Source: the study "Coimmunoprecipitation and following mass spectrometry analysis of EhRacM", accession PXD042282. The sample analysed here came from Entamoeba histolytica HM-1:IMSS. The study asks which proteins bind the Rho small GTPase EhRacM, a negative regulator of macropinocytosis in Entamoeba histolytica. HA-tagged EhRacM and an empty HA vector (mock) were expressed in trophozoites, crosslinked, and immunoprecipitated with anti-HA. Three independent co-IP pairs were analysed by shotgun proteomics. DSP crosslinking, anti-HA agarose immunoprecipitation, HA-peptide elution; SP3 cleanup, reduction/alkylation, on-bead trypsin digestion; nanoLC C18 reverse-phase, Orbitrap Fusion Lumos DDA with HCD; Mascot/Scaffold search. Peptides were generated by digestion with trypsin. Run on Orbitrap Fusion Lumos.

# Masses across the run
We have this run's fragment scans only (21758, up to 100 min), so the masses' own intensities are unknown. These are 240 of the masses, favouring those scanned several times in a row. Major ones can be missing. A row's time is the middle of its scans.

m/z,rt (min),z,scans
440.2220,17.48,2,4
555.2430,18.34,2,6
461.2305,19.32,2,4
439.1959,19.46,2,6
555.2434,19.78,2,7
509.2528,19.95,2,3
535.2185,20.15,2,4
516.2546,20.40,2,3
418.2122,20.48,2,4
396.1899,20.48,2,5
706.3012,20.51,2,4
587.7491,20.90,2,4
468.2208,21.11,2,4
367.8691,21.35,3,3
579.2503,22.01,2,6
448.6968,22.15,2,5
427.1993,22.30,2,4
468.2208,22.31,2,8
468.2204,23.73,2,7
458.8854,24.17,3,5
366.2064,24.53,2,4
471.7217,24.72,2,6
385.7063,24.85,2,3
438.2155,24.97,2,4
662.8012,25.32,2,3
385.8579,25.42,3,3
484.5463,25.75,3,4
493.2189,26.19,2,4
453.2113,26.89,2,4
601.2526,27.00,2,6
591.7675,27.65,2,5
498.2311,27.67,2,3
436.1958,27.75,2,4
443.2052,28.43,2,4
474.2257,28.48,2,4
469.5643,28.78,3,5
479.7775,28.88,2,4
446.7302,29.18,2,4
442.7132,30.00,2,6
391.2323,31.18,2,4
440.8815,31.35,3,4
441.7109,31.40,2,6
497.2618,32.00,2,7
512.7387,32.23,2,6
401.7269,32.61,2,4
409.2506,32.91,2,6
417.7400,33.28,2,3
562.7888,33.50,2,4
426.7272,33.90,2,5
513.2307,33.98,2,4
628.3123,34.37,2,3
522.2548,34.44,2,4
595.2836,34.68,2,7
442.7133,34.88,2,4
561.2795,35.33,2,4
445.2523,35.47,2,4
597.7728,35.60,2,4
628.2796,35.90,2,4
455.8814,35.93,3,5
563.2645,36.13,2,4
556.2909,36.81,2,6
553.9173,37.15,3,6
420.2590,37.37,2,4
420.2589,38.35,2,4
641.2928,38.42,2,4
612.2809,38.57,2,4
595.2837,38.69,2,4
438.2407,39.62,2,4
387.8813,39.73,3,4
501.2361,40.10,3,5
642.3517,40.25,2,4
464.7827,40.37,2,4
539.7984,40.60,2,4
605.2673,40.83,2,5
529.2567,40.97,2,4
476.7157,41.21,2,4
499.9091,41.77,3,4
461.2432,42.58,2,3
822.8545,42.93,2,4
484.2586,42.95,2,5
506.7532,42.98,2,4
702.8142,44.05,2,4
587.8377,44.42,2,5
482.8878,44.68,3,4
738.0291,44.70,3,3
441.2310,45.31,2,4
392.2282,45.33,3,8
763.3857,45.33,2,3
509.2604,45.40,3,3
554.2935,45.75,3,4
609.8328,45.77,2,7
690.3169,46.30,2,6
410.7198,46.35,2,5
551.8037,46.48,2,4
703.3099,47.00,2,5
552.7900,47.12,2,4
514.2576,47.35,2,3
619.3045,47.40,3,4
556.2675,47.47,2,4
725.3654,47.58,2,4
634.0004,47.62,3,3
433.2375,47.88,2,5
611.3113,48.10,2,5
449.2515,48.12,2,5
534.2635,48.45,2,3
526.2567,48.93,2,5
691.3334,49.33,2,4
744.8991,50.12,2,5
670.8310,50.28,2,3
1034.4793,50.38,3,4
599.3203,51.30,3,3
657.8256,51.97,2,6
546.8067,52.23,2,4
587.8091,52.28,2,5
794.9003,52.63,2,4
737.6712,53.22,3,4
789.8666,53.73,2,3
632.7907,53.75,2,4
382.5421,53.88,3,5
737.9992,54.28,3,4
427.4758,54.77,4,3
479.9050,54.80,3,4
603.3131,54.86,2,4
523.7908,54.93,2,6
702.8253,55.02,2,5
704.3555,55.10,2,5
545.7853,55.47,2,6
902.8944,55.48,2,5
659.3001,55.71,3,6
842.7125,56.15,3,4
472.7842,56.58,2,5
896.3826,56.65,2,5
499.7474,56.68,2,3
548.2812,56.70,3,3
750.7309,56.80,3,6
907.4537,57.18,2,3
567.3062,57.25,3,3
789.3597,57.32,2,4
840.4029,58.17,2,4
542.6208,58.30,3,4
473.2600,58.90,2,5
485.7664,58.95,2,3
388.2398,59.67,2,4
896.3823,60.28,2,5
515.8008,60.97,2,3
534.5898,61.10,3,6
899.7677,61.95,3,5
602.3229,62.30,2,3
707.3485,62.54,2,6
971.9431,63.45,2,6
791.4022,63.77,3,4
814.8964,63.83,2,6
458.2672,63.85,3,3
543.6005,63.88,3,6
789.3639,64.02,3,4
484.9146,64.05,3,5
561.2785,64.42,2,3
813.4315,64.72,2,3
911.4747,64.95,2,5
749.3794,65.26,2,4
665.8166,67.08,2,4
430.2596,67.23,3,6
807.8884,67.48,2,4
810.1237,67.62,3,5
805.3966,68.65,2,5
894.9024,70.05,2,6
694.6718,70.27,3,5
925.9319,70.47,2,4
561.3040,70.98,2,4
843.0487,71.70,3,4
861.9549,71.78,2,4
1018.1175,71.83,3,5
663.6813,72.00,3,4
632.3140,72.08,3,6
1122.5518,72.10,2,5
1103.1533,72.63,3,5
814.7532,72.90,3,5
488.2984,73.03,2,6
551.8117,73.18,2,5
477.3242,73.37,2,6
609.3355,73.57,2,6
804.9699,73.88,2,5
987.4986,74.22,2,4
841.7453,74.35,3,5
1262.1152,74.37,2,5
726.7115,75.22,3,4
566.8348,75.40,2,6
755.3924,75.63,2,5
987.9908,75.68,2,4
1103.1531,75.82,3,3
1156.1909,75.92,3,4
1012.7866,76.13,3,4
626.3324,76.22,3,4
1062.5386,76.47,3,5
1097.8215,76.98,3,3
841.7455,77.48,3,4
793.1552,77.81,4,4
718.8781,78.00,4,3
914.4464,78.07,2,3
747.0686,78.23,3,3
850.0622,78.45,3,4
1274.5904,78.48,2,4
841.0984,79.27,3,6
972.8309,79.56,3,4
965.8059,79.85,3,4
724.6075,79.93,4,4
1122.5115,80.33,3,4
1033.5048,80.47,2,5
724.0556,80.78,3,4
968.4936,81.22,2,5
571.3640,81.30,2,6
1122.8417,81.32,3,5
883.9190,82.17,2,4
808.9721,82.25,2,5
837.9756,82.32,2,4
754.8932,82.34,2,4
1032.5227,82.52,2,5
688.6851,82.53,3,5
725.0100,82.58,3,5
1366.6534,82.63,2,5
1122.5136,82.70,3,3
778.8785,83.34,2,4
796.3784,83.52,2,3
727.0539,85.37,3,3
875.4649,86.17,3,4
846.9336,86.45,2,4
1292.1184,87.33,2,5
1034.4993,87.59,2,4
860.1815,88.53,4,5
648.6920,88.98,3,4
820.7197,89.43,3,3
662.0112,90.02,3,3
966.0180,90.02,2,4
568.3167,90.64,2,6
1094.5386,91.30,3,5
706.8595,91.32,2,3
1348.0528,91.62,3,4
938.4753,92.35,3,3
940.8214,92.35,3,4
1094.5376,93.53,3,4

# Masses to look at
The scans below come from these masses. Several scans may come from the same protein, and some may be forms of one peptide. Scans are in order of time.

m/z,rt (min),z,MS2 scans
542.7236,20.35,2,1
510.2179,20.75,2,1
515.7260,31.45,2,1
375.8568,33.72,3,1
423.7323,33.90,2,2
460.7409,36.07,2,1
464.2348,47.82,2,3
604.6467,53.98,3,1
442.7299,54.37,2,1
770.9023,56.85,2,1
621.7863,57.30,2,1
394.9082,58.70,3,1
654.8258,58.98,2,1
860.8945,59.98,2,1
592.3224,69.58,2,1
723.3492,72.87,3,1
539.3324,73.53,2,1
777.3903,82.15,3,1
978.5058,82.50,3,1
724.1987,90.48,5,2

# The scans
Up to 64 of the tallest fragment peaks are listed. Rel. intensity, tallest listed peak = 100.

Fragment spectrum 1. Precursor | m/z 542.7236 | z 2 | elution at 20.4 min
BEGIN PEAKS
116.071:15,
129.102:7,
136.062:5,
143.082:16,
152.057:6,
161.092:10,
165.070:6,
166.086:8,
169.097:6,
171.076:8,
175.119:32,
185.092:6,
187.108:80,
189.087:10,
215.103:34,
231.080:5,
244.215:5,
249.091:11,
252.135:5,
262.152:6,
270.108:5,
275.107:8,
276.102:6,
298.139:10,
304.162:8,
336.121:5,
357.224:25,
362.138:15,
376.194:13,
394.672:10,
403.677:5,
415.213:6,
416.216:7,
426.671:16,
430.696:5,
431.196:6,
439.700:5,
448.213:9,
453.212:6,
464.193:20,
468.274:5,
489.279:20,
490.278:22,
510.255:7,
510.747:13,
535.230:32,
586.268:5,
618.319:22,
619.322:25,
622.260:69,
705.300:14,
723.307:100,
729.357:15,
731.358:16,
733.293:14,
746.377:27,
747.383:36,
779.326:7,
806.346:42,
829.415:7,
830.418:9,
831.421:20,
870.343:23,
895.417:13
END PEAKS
Labelled peaks:
175.119 → y_1 +R
304.162 → y_2 +E
464.193 → y_3 +C(cam)
535.230 → y_4 +A
622.260 → y_5 +S
723.307 → y_6 +T
870.343 → y_7 +M(ox)
215.103 → b_2 +DV
362.138 → b_3 +M(ox)
705.300 → y_6-H2O
806.346 → y_7-CH4SO
426.671 → y_7-H2O^2+
298.139 → b_3-CH4SO
187.108 → a_2
161.092 → int TS-CO
171.076 → int TS-H2O
189.087 → int TS
231.080 → int M(ox)T-H2O
249.091 → int M(ox)T
336.121 → int M(ox)TS
Peptide call: DVM(ox)TSAC(cam)ER, probability 99%

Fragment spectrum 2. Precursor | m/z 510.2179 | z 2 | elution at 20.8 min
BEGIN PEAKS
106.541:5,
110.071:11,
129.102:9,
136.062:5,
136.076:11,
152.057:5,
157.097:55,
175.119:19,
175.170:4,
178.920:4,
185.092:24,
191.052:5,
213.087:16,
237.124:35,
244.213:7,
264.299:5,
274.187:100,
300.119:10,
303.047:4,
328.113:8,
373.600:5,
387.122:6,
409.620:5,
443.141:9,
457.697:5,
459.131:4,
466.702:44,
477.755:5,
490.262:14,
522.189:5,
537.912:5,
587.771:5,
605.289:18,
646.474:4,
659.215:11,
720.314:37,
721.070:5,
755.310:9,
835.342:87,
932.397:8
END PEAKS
Labelled peaks:
175.119 → y_1 +R
274.187 → y_2 +V
490.262 → y_4 +TD
605.289 → y_5 +D
720.314 → y_6 +D
835.342 → y_7 +D
932.397 → y_8 +P
466.702 → y_8^2+
185.092 → b_2 +SP
300.119 → b_3 +D
237.124 → y_4-NH3^2+
457.697 → y_8-H2O^2+
157.097 → a_2
213.087 → int PD
328.113 → int PDD
443.141 → int PDDD
659.215 → int PDDDTD
Peptide call: SPDDDTDVR, probability 99%

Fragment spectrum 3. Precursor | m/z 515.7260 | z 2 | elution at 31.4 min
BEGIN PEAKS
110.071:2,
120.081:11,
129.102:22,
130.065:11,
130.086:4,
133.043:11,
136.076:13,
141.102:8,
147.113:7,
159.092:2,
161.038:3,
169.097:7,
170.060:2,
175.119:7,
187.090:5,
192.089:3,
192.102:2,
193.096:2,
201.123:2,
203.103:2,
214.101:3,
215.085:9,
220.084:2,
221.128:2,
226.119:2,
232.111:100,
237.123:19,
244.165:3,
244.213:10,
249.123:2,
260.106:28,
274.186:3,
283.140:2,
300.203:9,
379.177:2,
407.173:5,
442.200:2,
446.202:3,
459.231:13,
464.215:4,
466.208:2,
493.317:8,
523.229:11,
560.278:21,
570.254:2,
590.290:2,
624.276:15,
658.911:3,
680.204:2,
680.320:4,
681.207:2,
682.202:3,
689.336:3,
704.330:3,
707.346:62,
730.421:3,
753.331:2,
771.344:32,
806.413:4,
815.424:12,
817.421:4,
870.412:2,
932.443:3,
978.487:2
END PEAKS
Labelled peaks:
175.119 → y_1 +R
379.177 → y_3 +GM(ox)
466.208 → y_4 +S
523.229 → y_5 +G
624.276 → y_6 +T
771.344 → y_7 +F
870.412 → y_8 +V
260.106 → b_2 +C(cam)V
407.173 → b_3 +F
459.231 → y_5-CH4SO
560.278 → y_6-CH4SO
707.346 → y_7-CH4SO
753.331 → y_7-H2O
806.413 → y_8-CH4SO
133.043 → a_1
232.111 → a_2
221.128 → int FT-CO
249.123 → int FT
120.081 → imm(F)
Peptide call: C(cam)VFTGSGM(ox)R, probability 99%

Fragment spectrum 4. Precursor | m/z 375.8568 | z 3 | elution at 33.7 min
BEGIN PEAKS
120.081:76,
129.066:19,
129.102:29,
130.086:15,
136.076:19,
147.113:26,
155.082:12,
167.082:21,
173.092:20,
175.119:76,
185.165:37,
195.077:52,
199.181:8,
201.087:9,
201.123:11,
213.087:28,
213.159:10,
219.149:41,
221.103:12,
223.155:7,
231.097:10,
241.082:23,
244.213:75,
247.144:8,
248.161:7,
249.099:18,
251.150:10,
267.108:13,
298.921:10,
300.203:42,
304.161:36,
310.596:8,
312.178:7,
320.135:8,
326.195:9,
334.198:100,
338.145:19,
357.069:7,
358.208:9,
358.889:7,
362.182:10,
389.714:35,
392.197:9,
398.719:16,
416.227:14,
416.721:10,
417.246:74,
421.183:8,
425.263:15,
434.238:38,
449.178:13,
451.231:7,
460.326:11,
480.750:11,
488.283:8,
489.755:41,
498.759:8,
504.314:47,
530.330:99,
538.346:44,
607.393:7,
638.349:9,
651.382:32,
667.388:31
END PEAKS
Labelled peaks:
175.119 → y_1 +R
304.161 → y_2 +E
417.246 → y_3 +I
530.330 → y_4 +L
667.388 → y_5 +H
334.198 → y_5^2+
398.719 → y_6^2+ +E
434.238 → y_7^2+ +A
498.759 → y_8^2+ +E
389.714 → y_6-H2O^2+
489.755 → y_8-H2O^2+
241.082 → b_2-H2O
231.097 → a_2
320.135 → int AEH-H2O
338.145 → int AEH
451.231 → int AEHL
Peptide call: EEAEHLIER, probability 99%

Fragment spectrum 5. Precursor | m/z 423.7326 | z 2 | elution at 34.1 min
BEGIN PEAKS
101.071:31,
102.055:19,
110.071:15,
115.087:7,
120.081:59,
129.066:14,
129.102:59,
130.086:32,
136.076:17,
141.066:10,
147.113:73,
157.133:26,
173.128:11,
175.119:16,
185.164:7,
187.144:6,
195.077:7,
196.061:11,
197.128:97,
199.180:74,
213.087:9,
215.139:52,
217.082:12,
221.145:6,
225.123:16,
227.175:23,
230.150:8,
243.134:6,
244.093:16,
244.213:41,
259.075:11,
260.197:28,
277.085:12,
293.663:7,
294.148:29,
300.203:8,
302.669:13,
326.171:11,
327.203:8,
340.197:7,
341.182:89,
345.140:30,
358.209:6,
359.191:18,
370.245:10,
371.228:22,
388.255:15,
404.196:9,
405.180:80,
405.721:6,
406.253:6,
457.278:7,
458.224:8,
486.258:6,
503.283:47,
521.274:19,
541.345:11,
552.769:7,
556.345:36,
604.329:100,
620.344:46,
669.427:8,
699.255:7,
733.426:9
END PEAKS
Labelled peaks:
147.113 → y_1 +K
260.197 → y_2 +I
388.255 → y_3 +Q
503.283 → y_4 +D
604.329 → y_5 +T
302.669 → y_5^2+
243.134 → b_2 +EL
129.102 → y_1-H2O
130.086 → y_1-NH3
370.245 → y_3-H2O
371.228 → y_3-NH3
486.258 → y_4-NH3
293.663 → y_5-H2O^2+
225.123 → b_2-H2O
326.171 → b_3-H2O
102.055 → a_1
215.139 → a_2
345.140 → int TDQ
458.224 → int LTDQ
101.071 → imm(Q)
Peptide call: ELTDQIK, probability 90%

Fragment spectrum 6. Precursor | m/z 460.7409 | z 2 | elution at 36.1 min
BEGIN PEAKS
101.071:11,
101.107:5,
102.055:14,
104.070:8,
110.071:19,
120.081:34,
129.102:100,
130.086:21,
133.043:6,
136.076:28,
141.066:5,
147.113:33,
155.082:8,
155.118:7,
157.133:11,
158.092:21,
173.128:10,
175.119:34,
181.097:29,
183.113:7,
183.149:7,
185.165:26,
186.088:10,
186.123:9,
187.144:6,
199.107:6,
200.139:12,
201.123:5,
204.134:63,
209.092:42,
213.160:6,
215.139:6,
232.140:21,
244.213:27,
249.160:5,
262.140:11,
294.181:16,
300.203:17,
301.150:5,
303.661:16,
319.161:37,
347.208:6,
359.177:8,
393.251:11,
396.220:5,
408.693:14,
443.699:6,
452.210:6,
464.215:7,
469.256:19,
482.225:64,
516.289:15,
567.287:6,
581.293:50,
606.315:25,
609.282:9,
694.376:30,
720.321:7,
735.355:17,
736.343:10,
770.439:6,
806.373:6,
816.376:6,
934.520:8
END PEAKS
Labelled peaks:
147.113 → y_1 +K
204.134 → y_2 +G
319.161 → y_3 +D
482.225 → y_4 +Y
581.293 → y_5 +V
694.376 → y_6 +I
396.220 → y_7^2+ +P
129.102 → y_1-H2O
130.086 → y_1-NH3
186.123 → y_2-H2O
301.150 → y_3-H2O
464.215 → y_4-H2O
209.092 → b_2-H2O
102.055 → a_1
199.107 → a_2
101.107 → imm(K)
136.076 → imm(Y)
Peptide call: EPIVYDGK, probability 99%

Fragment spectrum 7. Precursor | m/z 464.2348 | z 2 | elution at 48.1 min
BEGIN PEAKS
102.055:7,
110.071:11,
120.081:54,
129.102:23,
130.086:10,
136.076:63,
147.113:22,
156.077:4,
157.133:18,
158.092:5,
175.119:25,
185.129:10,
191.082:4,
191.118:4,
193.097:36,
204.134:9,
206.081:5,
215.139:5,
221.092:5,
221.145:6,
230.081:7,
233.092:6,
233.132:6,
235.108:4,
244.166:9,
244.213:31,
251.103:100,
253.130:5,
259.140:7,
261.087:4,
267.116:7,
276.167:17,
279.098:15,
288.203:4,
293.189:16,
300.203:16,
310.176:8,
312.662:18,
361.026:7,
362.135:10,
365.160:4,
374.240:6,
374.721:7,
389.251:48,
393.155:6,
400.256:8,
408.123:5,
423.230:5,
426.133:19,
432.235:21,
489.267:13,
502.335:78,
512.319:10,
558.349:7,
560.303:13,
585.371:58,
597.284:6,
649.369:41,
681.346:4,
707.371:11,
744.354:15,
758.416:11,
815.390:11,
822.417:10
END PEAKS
Labelled peaks:
175.119 → y_1 +R
276.167 → y_2 +T
389.251 → y_3 +L
502.335 → y_4 +I
649.369 → y_5 +M(ox)
279.098 → b_2 +DY
426.133 → b_3 +M(ox)
158.092 → y_1-NH3
259.140 → y_2-NH3
585.371 → y_5-CH4SO
261.087 → b_2-H2O
362.135 → b_3-CH4SO
408.123 → b_3-H2O
251.103 → a_2
432.235 → precursor-CH4SO^2+
215.139 → int LT
136.076 → imm(Y)
Peptide call: DYM(ox)ILTR, probability 99%

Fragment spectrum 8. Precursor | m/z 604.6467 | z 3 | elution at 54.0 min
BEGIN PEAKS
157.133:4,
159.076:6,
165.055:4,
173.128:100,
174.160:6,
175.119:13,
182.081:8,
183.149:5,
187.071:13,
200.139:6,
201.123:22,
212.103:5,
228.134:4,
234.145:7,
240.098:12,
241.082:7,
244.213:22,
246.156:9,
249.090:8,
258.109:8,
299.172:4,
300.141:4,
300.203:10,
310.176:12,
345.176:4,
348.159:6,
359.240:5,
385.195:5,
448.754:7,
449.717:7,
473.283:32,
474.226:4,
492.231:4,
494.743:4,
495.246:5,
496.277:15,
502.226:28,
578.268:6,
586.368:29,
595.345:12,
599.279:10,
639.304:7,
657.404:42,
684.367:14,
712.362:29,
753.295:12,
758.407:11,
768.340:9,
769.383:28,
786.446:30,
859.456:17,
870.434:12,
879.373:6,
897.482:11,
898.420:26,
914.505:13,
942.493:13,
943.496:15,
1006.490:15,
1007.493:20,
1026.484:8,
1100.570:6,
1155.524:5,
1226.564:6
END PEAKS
Labelled peaks:
175.119 → y_1 +R
246.156 → y_2 +A
359.240 → y_3 +I
473.283 → y_4 +N
586.368 → y_5 +I
657.404 → y_6 +A
786.446 → y_7 +E
914.505 → y_8 +Q
1100.570 → y_10 +GE
502.226 → b_4
599.279 → b_5 +P
300.141 → b_5^2+
712.362 → b_6 +L
769.383 → b_7 +G
385.195 → b_7^2+
898.420 → b_8 +E
449.717 → b_8^2+
1026.484 → b_9 +Q
1155.524 → b_10 +E
578.268 → b_10^2+
1226.564 → b_11 +A
897.482 → y_8-NH3
448.754 → y_8-H2O^2+
684.367 → a_6
870.434 → a_8
159.076 → int GE-CO
187.071 → int GE
200.139 → int IN-CO
228.134 → int IN
240.098 → int EQ-H2O
258.109 → int EQ
299.172 → int AIN
Peptide call: DRTEPLGEQEAINIAR, probability 99%
Likely also present: SIM(ox)TYVSVYK [z=2] - b_2 201.123, y_2 310.176, b_3 348.159, y_4 496.277, y_5 595.345, y_6 758.407, y_7 859.456, y_8 1006.490

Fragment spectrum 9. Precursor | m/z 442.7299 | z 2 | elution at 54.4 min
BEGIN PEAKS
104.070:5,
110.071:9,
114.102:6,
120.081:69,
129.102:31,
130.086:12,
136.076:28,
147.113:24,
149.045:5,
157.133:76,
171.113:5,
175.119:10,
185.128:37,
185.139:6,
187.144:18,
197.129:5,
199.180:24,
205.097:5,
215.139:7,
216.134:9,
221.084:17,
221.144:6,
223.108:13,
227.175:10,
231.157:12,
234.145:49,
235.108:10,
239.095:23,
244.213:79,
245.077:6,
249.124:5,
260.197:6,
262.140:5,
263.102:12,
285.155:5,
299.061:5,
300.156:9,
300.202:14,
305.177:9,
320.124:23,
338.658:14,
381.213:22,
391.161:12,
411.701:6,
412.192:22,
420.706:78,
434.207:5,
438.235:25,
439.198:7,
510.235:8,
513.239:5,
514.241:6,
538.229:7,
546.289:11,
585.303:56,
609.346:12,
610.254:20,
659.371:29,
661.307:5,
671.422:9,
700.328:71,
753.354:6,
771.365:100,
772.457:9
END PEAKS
Labelled peaks:
147.113 → y_1 +K
234.145 → y_2 +S
381.213 → y_3 +F
438.235 → y_4 +G
585.303 → y_5 +F
700.328 → y_6 +D
771.365 → y_7 +A
185.128 → b_2 +IA
300.156 → b_3 +D
129.102 → y_1-H2O
130.086 → y_1-NH3
216.134 → y_2-H2O
753.354 → y_7-H2O
157.133 → a_2
205.097 → int FG
235.108 → int FS
263.102 → int DF
320.124 → int DFG
391.161 → int ADFG
439.198 → int FGFS
120.081 → imm(F)
Peptide call: IADFGFSK, probability 99%

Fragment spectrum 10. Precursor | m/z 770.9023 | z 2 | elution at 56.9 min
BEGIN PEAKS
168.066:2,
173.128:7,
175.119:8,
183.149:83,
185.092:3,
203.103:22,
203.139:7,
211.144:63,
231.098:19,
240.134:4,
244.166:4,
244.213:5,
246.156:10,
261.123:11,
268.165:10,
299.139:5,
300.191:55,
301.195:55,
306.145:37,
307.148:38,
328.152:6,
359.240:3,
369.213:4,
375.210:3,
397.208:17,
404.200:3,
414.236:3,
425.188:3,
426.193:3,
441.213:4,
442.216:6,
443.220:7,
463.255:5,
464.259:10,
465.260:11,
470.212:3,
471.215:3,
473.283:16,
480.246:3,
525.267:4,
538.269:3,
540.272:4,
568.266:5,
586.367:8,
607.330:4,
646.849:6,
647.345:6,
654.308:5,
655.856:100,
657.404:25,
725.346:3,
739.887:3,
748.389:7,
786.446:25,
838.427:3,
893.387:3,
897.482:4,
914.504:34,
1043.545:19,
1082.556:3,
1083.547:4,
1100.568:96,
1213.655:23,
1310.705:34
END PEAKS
Compared with scan 8, the neutral mass is about 271.13 Da lighter. Shared peaks include scan 8's y_2, y_3, y_4, y_5, y_6, y_7, y_8 and y_10. Shifted by that mass: scan 8's b_4 to 231.098 (b_2 here), b_5 to 328.152 (b_3 here).
Labelled peaks:
175.119 → y_1 +R
246.156 → y_2 +A
359.240 → y_3 +I
473.283 → y_4 +N
586.367 → y_5 +I
657.404 → y_6 +A
786.446 → y_7 +E
914.504 → y_8 +Q
1043.545 → y_9 +E
1100.568 → y_10 +G
1213.655 → y_11 +L
607.330 → y_11^2+
1310.705 → y_12 +P
655.856 → y_12^2+
231.098 → b_2 +TE
328.152 → b_3 +P
897.482 → y_8-NH3
1082.556 → y_10-H2O
1083.547 → y_10-NH3
646.849 → y_12-H2O^2+
647.345 → y_12-NH3^2+
480.246 → b_5-H2O
203.103 → a_2
183.149 → int PL-CO
211.144 → int PL
268.165 → int PLG
397.208 → int EPLG
525.267 → int PLGEQ
654.308 → int PLGEQE
Peptide call: TEPLGEQEAINIAR, probability 99%

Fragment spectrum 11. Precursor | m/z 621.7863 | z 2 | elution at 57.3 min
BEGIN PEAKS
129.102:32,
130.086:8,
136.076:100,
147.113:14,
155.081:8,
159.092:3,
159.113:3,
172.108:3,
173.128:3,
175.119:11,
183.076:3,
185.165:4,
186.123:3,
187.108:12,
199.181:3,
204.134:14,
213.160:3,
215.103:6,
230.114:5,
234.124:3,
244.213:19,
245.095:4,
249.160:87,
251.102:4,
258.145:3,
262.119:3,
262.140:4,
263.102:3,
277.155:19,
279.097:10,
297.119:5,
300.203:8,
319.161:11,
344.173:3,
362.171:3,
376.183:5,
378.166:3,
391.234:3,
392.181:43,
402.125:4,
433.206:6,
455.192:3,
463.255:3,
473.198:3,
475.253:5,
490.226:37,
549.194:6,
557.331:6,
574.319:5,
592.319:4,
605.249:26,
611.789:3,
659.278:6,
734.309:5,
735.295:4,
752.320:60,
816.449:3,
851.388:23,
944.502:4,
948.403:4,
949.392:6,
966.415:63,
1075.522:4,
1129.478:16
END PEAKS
Labelled peaks:
147.113 → y_1 +K
204.134 → y_2 +G
319.161 → y_3 +D
433.206 → y_4 +N
490.226 → y_5 +G
605.249 → y_6 +D
752.320 → y_7 +F
851.388 → y_8 +V
966.415 → y_9 +D
1129.478 → y_10 +Y
277.155 → b_2 +LY
392.181 → b_3 +D
129.102 → y_1-H2O
130.086 → y_1-NH3
186.123 → y_2-H2O
187.108 → y_2-NH3
473.198 → y_5-NH3
734.309 → y_7-H2O
735.295 → y_7-NH3
948.403 → y_9-H2O
949.392 → y_9-NH3
249.160 → a_2
215.103 → int DV
251.102 → int YD-CO
263.102 → int FD
279.097 → int YD
362.171 → int DVF
378.166 → int YDV
402.125 → int DGND
136.076 → imm(Y)
Peptide call: LYDVFDGNDGK, probability 99%

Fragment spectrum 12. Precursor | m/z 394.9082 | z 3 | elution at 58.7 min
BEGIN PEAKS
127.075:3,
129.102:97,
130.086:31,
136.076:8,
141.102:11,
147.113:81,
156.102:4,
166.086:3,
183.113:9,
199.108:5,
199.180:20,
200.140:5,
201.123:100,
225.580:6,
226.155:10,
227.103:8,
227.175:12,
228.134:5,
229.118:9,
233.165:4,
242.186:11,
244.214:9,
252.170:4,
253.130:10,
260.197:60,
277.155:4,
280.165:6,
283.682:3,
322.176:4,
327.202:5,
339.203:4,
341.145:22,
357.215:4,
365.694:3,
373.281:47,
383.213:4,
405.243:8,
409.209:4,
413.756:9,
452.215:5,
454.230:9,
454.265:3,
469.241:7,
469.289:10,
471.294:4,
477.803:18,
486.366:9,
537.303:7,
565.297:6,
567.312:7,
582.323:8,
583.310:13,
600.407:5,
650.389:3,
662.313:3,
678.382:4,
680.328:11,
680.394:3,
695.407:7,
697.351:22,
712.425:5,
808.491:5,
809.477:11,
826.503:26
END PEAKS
Labelled peaks:
147.113 → y_1 +K
260.197 → y_2 +L
373.281 → y_3 +L
486.366 → y_4 +I
600.407 → y_5 +N
826.503 → y_7 +PE
413.756 → y_7^2+
477.803 → y_8^2+ +K
229.118 → b_2 +DL
357.215 → b_3 +K
454.265 → b_4 +P
583.310 → b_5 +E
697.351 → b_6 +N
129.102 → y_1-H2O
130.086 → y_1-NH3
242.186 → y_2-H2O
712.425 → y_6-NH3
808.491 → y_7-H2O
809.477 → y_7-NH3
405.243 → y_7-NH3^2+
469.289 → y_8-NH3^2+
339.203 → b_3-H2O
565.297 → b_5-H2O
680.328 → b_6-NH3
201.123 → a_2
199.108 → int PE-CO
199.180 → int IL-CO
200.140 → int NI-CO
226.155 → int KP
227.103 → int PE
227.175 → int IL
228.134 → int NI
341.145 → int PEN
454.230 → int PENI
469.241 → int KPEN
567.312 → int PENIL
680.394 → int PENILL
Peptide call: DLKPENILLK, probability 99%

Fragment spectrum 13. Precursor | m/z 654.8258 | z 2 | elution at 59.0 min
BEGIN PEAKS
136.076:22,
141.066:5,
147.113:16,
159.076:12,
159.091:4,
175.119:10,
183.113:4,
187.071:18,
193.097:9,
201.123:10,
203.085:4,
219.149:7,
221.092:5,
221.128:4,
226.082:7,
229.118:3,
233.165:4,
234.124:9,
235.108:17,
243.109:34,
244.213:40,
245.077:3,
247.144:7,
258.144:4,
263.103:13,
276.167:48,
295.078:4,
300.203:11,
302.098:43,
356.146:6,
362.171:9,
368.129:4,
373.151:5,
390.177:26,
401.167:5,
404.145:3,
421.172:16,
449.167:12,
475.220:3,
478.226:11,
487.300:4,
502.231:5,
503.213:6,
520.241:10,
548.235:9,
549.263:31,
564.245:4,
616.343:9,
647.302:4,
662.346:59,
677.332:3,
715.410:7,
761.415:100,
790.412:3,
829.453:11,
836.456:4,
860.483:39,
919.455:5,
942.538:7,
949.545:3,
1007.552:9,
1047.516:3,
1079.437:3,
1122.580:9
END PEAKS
Labelled peaks:
175.119 → y_1 +R
276.167 → y_2 +T
478.226 → y_4 +SD
549.263 → y_5 +A
662.346 → y_6 +I
761.415 → y_7 +V
860.483 → y_8 +V
1007.552 → y_9 +F
1122.580 → y_10 +D
187.071 → b_2 +GE
302.098 → b_3 +D
449.167 → b_4 +F
548.235 → b_5 +V
647.302 → b_6 +V
159.076 → a_2
421.172 → a_4
520.241 → a_5
219.149 → int FV-CO
235.108 → int DF-CO
245.077 → int ED
247.144 → int FV
263.103 → int DF
362.171 → int DFV
Peptide call: GEDFVVIASDTR, probability 99%
Likely also present: YGM(ox)LNVEAGIAR [z=2] - b_2 221.092, b_3 368.129, y_5 487.300, y_6 616.343, y_7 715.410, y_8 829.453, y_9 942.538

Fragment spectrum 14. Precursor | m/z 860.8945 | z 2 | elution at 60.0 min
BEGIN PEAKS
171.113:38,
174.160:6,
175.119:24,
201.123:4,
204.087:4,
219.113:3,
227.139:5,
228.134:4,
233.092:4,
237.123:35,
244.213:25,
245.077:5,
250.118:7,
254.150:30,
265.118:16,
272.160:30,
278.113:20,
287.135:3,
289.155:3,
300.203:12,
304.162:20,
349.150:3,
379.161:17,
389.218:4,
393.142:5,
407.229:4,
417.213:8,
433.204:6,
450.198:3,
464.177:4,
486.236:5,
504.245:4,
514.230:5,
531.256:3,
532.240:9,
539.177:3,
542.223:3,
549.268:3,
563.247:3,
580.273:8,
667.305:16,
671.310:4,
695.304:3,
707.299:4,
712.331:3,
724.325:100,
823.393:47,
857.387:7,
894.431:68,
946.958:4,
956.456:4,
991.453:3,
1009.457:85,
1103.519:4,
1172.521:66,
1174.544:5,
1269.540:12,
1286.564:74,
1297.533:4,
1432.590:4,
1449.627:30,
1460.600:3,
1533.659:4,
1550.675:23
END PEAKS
Labelled peaks:
175.119 → y_1 +R
304.162 → y_2 +E
433.204 → y_3 +E
580.273 → y_4 +F
667.305 → y_5 +S
724.325 → y_6 +G
823.393 → y_7 +V
894.431 → y_8 +A
1009.457 → y_9 +D
1172.521 → y_10 +Y
1286.564 → y_11 +N
1449.627 → y_12 +Y
1550.675 → y_13 +T
171.113 → b_2 +AV
272.160 → b_3 +T
549.268 → b_5 +YN
712.331 → b_6 +Y
287.135 → y_2-NH3
563.247 → y_4-NH3
707.299 → y_6-NH3
991.453 → y_9-H2O
1269.540 → y_11-NH3
1432.590 → y_12-NH3
1533.659 → y_13-NH3
254.150 → b_3-H2O
417.213 → b_4-H2O
531.256 → b_5-H2O
532.240 → b_5-NH3
695.304 → b_6-NH3
201.123 → int VT
228.134 → int AVG
237.123 → int TY-CO
250.118 → int YN-CO
265.118 → int TY
278.113 → int YN
379.161 → int TYN
393.142 → int NYD
464.177 → int NYDA
542.223 → int TYNY
Peptide call: AVTYNYDAVGSFEER, probability 99%

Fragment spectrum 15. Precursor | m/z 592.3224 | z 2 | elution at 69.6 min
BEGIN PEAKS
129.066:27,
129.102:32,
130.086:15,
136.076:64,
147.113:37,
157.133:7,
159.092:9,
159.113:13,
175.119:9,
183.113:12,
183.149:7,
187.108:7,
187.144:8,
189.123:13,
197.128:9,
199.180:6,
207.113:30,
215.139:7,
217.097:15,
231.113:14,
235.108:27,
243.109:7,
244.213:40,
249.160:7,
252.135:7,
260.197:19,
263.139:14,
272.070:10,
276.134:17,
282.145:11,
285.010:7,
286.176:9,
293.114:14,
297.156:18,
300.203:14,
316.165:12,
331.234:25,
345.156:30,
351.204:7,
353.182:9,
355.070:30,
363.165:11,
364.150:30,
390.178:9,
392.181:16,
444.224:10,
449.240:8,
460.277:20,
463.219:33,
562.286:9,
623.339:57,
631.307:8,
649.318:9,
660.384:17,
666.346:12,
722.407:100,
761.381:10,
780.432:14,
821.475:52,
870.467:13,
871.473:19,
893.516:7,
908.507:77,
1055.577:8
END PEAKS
Labelled peaks:
147.113 → y_1 +K
260.197 → y_2 +I
331.234 → y_3 +A
460.277 → y_4 +E
623.339 → y_5 +Y
722.407 → y_6 +V
821.475 → y_7 +V
908.507 → y_8 +S
1055.577 → y_9 +F
129.066 → b_2 +GA
276.134 → b_3 +F
363.165 → b_4 +S
129.102 → y_1-H2O
130.086 → y_1-NH3
345.156 → b_4-H2O
444.224 → b_5-H2O
159.113 → int SV-CO
187.108 → int SV
207.113 → int FS-CO
217.097 → int FS-H2O
235.108 → int FS
263.139 → int VY
286.176 → int SVV
293.114 → int YE
364.150 → int YEA
392.181 → int VYE
449.240 → int SVVY
463.219 → int VYEA
136.076 → imm(Y)
Peptide call: GAFSVVYEAIK, probability 99%

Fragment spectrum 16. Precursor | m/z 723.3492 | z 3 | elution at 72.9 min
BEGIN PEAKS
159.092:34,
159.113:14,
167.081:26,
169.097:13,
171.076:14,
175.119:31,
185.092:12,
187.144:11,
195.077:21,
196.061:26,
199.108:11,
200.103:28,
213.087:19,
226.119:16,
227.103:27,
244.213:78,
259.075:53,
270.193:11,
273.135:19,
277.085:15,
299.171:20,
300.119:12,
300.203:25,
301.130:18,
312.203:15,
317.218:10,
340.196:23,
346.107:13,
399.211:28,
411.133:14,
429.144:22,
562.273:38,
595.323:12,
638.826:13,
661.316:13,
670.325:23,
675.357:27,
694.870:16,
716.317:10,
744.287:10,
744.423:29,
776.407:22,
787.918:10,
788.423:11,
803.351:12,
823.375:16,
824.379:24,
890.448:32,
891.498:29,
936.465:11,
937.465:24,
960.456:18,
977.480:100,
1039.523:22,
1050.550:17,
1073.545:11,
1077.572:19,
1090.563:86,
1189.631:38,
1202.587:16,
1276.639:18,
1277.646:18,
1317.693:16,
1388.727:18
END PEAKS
Labelled peaks:
175.119 → y_1 +R
399.211 → y_3 +SH
562.273 → y_4 +Y
675.357 → y_5 +L
776.407 → y_6 +T
890.448 → y_7 +N
977.480 → y_8 +S
1090.563 → y_9 +L
1189.631 → y_10 +V
595.323 → y_10^2+
1317.693 → y_11 +Q
1388.727 → y_12 +A
694.870 → y_12^2+
787.918 → y_14^2+ +SV
277.085 → b_2 +EM(ox)
960.456 → y_8-NH3
1073.545 → y_9-NH3
213.087 → b_2-CH4SO
259.075 → b_2-H2O
300.119 → b_3-CH4SO
346.107 → b_3-H2O
200.103 → int AQ
299.171 → int VAQ
788.423 → y_14^2+ isotope
Peptide call: EM(ox)STESVAQVLSNTLYSHR, probability 99%

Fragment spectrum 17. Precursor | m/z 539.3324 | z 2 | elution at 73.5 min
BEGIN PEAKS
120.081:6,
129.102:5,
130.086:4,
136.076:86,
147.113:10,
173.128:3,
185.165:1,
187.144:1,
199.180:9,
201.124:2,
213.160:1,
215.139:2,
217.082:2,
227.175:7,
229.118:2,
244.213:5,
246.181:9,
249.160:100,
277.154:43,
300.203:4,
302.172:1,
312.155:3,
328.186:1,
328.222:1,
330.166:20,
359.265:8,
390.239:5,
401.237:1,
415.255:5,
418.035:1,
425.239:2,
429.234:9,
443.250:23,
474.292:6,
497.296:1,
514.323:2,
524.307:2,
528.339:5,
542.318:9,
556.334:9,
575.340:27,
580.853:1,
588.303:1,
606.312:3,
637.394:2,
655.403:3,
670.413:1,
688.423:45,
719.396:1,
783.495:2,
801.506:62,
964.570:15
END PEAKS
Labelled peaks:
147.113 → y_1 +K
246.181 → y_2 +V
359.265 → y_3 +L
474.292 → y_4 +D
575.340 → y_5 +T
688.423 → y_6 +I
801.506 → y_7 +I
964.570 → y_8 +Y
277.154 → b_2 +LY
390.239 → b_3 +I
719.396 → b_6 +ITD
129.102 → y_1-H2O
130.086 → y_1-NH3
670.413 → y_6-H2O
783.495 → y_7-H2O
249.160 → a_2
185.165 → int LV-CO
187.144 → int IT-CO
199.180 → int II-CO
201.124 → int DL-CO
213.160 → int LV
215.139 → int IT
217.082 → int TD
227.175 → int II
229.118 → int DL
312.155 → int ITD-H2O
328.186 → int DLV
328.222 → int IIT
330.166 → int ITD
429.234 → int TDLV
443.250 → int IITD
136.076 → imm(Y)
Peptide call: LYIITDLVK, probability 99%

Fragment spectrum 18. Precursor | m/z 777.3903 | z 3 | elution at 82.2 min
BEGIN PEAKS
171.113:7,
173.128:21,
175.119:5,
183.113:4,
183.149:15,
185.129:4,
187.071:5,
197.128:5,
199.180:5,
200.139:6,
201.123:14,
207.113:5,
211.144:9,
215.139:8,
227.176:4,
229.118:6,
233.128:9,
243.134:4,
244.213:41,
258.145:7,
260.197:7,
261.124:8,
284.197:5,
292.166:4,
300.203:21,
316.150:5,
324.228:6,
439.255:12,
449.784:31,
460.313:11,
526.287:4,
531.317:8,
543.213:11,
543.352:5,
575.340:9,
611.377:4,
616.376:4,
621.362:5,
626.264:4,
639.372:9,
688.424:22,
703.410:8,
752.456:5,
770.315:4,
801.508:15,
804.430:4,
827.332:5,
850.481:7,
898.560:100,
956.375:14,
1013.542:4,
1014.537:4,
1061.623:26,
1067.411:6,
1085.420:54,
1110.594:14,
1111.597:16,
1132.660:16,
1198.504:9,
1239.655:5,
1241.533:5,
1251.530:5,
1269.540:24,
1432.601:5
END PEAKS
Labelled peaks:
260.197 → y_2 +LK
460.313 → y_4 +SL
575.340 → y_5 +D
688.424 → y_6 +L
801.508 → y_7 +L
898.560 → y_8 +P
449.784 → y_8^2+
1061.623 → y_9 +Y
531.317 → y_9^2+
1132.660 → y_10 +A
292.166 → b_2 +KY
626.264 → b_5 +SC(cam)S
770.315 → b_7 +GS
827.332 → b_8 +G
956.375 → b_9 +E
1085.420 → b_10 +E
543.213 → b_10^2+
1198.504 → b_11 +L
1269.540 → b_12 +A
1432.601 → b_13 +Y
1067.411 → b_10-H2O
1251.530 → b_12-H2O
173.128 → int SL-CO
183.113 → int SL-H2O
183.149 → int PL-CO
185.129 → int LA
187.071 → int GE
199.180 → int LL-CO
201.123 → int SL
211.144 → int PL
215.139 → int EL-CO
227.176 → int LL
229.118 → int LD
233.128 → int YP-CO
243.134 → int EL
261.124 → int YP
316.150 → int LDS
324.228 → int PLL
439.255 → int PLLD
526.287 → int PLLDS
639.372 → int PLLDSL
Peptide call: KYSC(cam)SGSGEELAYPLLDSLLK, probability 99%

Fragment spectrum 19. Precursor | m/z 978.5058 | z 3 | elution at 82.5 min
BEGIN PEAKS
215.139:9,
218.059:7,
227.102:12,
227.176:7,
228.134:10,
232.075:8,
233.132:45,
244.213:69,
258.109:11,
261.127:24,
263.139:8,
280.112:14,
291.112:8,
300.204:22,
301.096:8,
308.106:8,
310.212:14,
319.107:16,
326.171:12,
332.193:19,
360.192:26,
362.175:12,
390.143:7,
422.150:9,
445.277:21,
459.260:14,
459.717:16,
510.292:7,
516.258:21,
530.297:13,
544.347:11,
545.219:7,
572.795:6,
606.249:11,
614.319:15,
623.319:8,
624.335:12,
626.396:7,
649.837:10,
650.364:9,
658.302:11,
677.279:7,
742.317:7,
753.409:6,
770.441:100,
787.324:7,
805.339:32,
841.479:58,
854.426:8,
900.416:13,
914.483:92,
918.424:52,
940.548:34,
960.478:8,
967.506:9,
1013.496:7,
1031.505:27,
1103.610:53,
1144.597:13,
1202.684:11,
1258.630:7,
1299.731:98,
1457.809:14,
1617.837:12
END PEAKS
Labelled peaks:
332.193 → y_3 +NAK
445.277 → y_4 +L
544.347 → y_5 +V
770.441 → y_7 +PE
841.479 → y_8 +A
940.548 → y_9 +V
1103.610 → y_10 +Y
1202.684 → y_11 +V
1299.731 → y_12 +P
650.364 → y_12^2+
1457.809 → y_14 +GT
1617.837 → y_15 +C(cam)
261.127 → b_2 +M(ox)I
362.175 → b_3 +T
606.249 → b_5 +ED
677.279 → b_6 +A
805.339 → b_7 +Q
918.424 → b_8 +I
1031.505 → b_9 +L
1144.597 → b_10 +L
753.409 → y_7-NH3
787.324 → b_7-H2O
854.426 → b_8-CH4SO
900.416 → b_8-H2O
967.506 → b_9-CH4SO
1013.496 → b_9-H2O
233.132 → a_2
215.139 → int IT
218.059 → int C(cam)G
227.102 → int PE
227.176 → int IL
228.134 → int LN
232.075 → int AC(cam)
263.139 → int VY
301.096 → int C(cam)GT-H2O
319.107 → int C(cam)GT
326.171 → int PEV
360.192 → int PVY
390.143 → int TAC(cam)G
459.260 → int PVYV
530.297 → int PVYVA
624.335 → int PEVLNA
Peptide call: M(ox)ITEDAQILLTAC(cam)GTPVYVAPEVLNAK, probability 99%

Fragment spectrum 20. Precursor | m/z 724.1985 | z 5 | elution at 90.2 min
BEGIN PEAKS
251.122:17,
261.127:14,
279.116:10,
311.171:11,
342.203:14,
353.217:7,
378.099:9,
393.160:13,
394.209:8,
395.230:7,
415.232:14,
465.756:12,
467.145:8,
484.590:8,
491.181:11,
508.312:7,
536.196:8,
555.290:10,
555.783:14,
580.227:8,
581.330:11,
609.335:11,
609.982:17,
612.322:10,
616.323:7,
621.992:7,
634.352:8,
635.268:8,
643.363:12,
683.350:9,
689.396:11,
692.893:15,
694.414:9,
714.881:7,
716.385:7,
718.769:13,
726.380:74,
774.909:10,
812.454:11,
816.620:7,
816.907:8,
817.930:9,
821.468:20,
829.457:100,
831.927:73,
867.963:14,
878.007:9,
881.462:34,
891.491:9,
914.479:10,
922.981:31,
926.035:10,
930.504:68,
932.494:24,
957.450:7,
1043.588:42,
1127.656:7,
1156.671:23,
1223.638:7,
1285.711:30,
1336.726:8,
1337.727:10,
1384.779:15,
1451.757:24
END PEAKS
Labelled peaks:
395.230 → y_3 +FTK
508.312 → y_4 +L
829.457 → y_7 +PSH
415.232 → y_7^2+
930.504 → y_8 +T
465.756 → y_8^2+
1043.588 → y_9 +L
1156.671 → y_10 +L
1285.711 → y_11 +E
643.363 → y_11^2+
1384.779 → y_12 +V
692.893 → y_12^2+
821.468 → y_15^2+ +GTV
878.007 → y_16^2+ +L
555.290 → b_10^2+
634.352 → y_11-H2O^2+
812.454 → y_15-H2O^2+
922.981 → b_17-NH3^2+
311.171 → int PNV
342.203 → int ILD
683.350 → int PSHLFT
689.396 → int PIHILD
Peptide call: YANGEVKPIHILDPNVTLGTVVELLTPSHLFTK isolated at M+1, probability 90%

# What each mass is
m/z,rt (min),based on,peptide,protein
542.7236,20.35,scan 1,DVM(ox)TSAC(cam)ER,"Proteasome beta subunit, putative (C4LZL2)"
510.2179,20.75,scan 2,SPDDDTDVR,non-specific serine/threonine protein kinase (B1N3W3)
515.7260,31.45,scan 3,C(cam)VFTGSGM(ox)R,"Proteasome beta subunit, putative (C4LZL2)"
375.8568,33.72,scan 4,EEAEHLIER,non-specific serine/threonine protein kinase (B1N3W3)
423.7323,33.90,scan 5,ELTDQIK,"Proteasome beta subunit, putative (C4LZL2)"
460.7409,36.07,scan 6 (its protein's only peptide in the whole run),EPIVYDGK,LIM zinc finger domain containing protein (B1N3B2) (rests on one peptide)
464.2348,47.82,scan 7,DYM(ox)ILTR,"Proteasome beta subunit, putative (C4LZL2)"
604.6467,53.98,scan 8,DRTEPLGEQEAINIAR,"Proteasome beta subunit, putative (C4LZL2)"
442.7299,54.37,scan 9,IADFGFSK,non-specific serine/threonine protein kinase (B1N3W3)
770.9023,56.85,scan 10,TEPLGEQEAINIAR,"Proteasome beta subunit, putative (C4LZL2)"
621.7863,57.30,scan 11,LYDVFDGNDGK,non-specific serine/threonine protein kinase (B1N3W3)
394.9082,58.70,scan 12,DLKPENILLK,non-specific serine/threonine protein kinase (B1N3W3)
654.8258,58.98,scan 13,GEDFVVIASDTR,"Proteasome beta subunit, putative (C4LZL2)"
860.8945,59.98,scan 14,AVTYNYDAVGSFEER,"Proteasome beta subunit, putative (C4LZL2)"
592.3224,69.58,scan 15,GAFSVVYEAIK,non-specific serine/threonine protein kinase (B1N3W3)
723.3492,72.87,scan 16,EM(ox)STESVAQVLSNTLYSHR,"Proteasome beta subunit, putative (C4LZL2)"
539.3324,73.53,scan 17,LYIITDLVK,non-specific serine/threonine protein kinase (B1N3W3)
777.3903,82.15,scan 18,KYSC(cam)SGSGEELAYPLLDSLLK,"Proteasome beta subunit, putative (C4LZL2)"
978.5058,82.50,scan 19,M(ox)ITEDAQILLTAC(cam)GTPVYVAPEVLNAK,non-specific serine/threonine protein kinase (B1N3W3)
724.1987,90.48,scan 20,YANGEVKPIHILDPNVTLGTVVELLTPSHLFTK isolated at M+1,PEPCK2 (or a close relative)

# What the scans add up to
- Scans 1, 3, 5, 7, 8, 10, 13, 14, 16 and 18: 10 peptides of Proteasome beta subunit, putative (EHI_174670, C4LZL2). These scans cover residues 36-47, 51-57, 69-77, 82-88, 101-119 and 138-198 of its 226 residues.
- Scans 2, 4, 9, 11, 12, 15, 17 and 19: 8 peptides of non-specific serine/threonine protein kinase (EHI_137120, B1N3W3). These scans cover residues 17-27, 67-86, 128-181 and 361-369 of its 413 residues.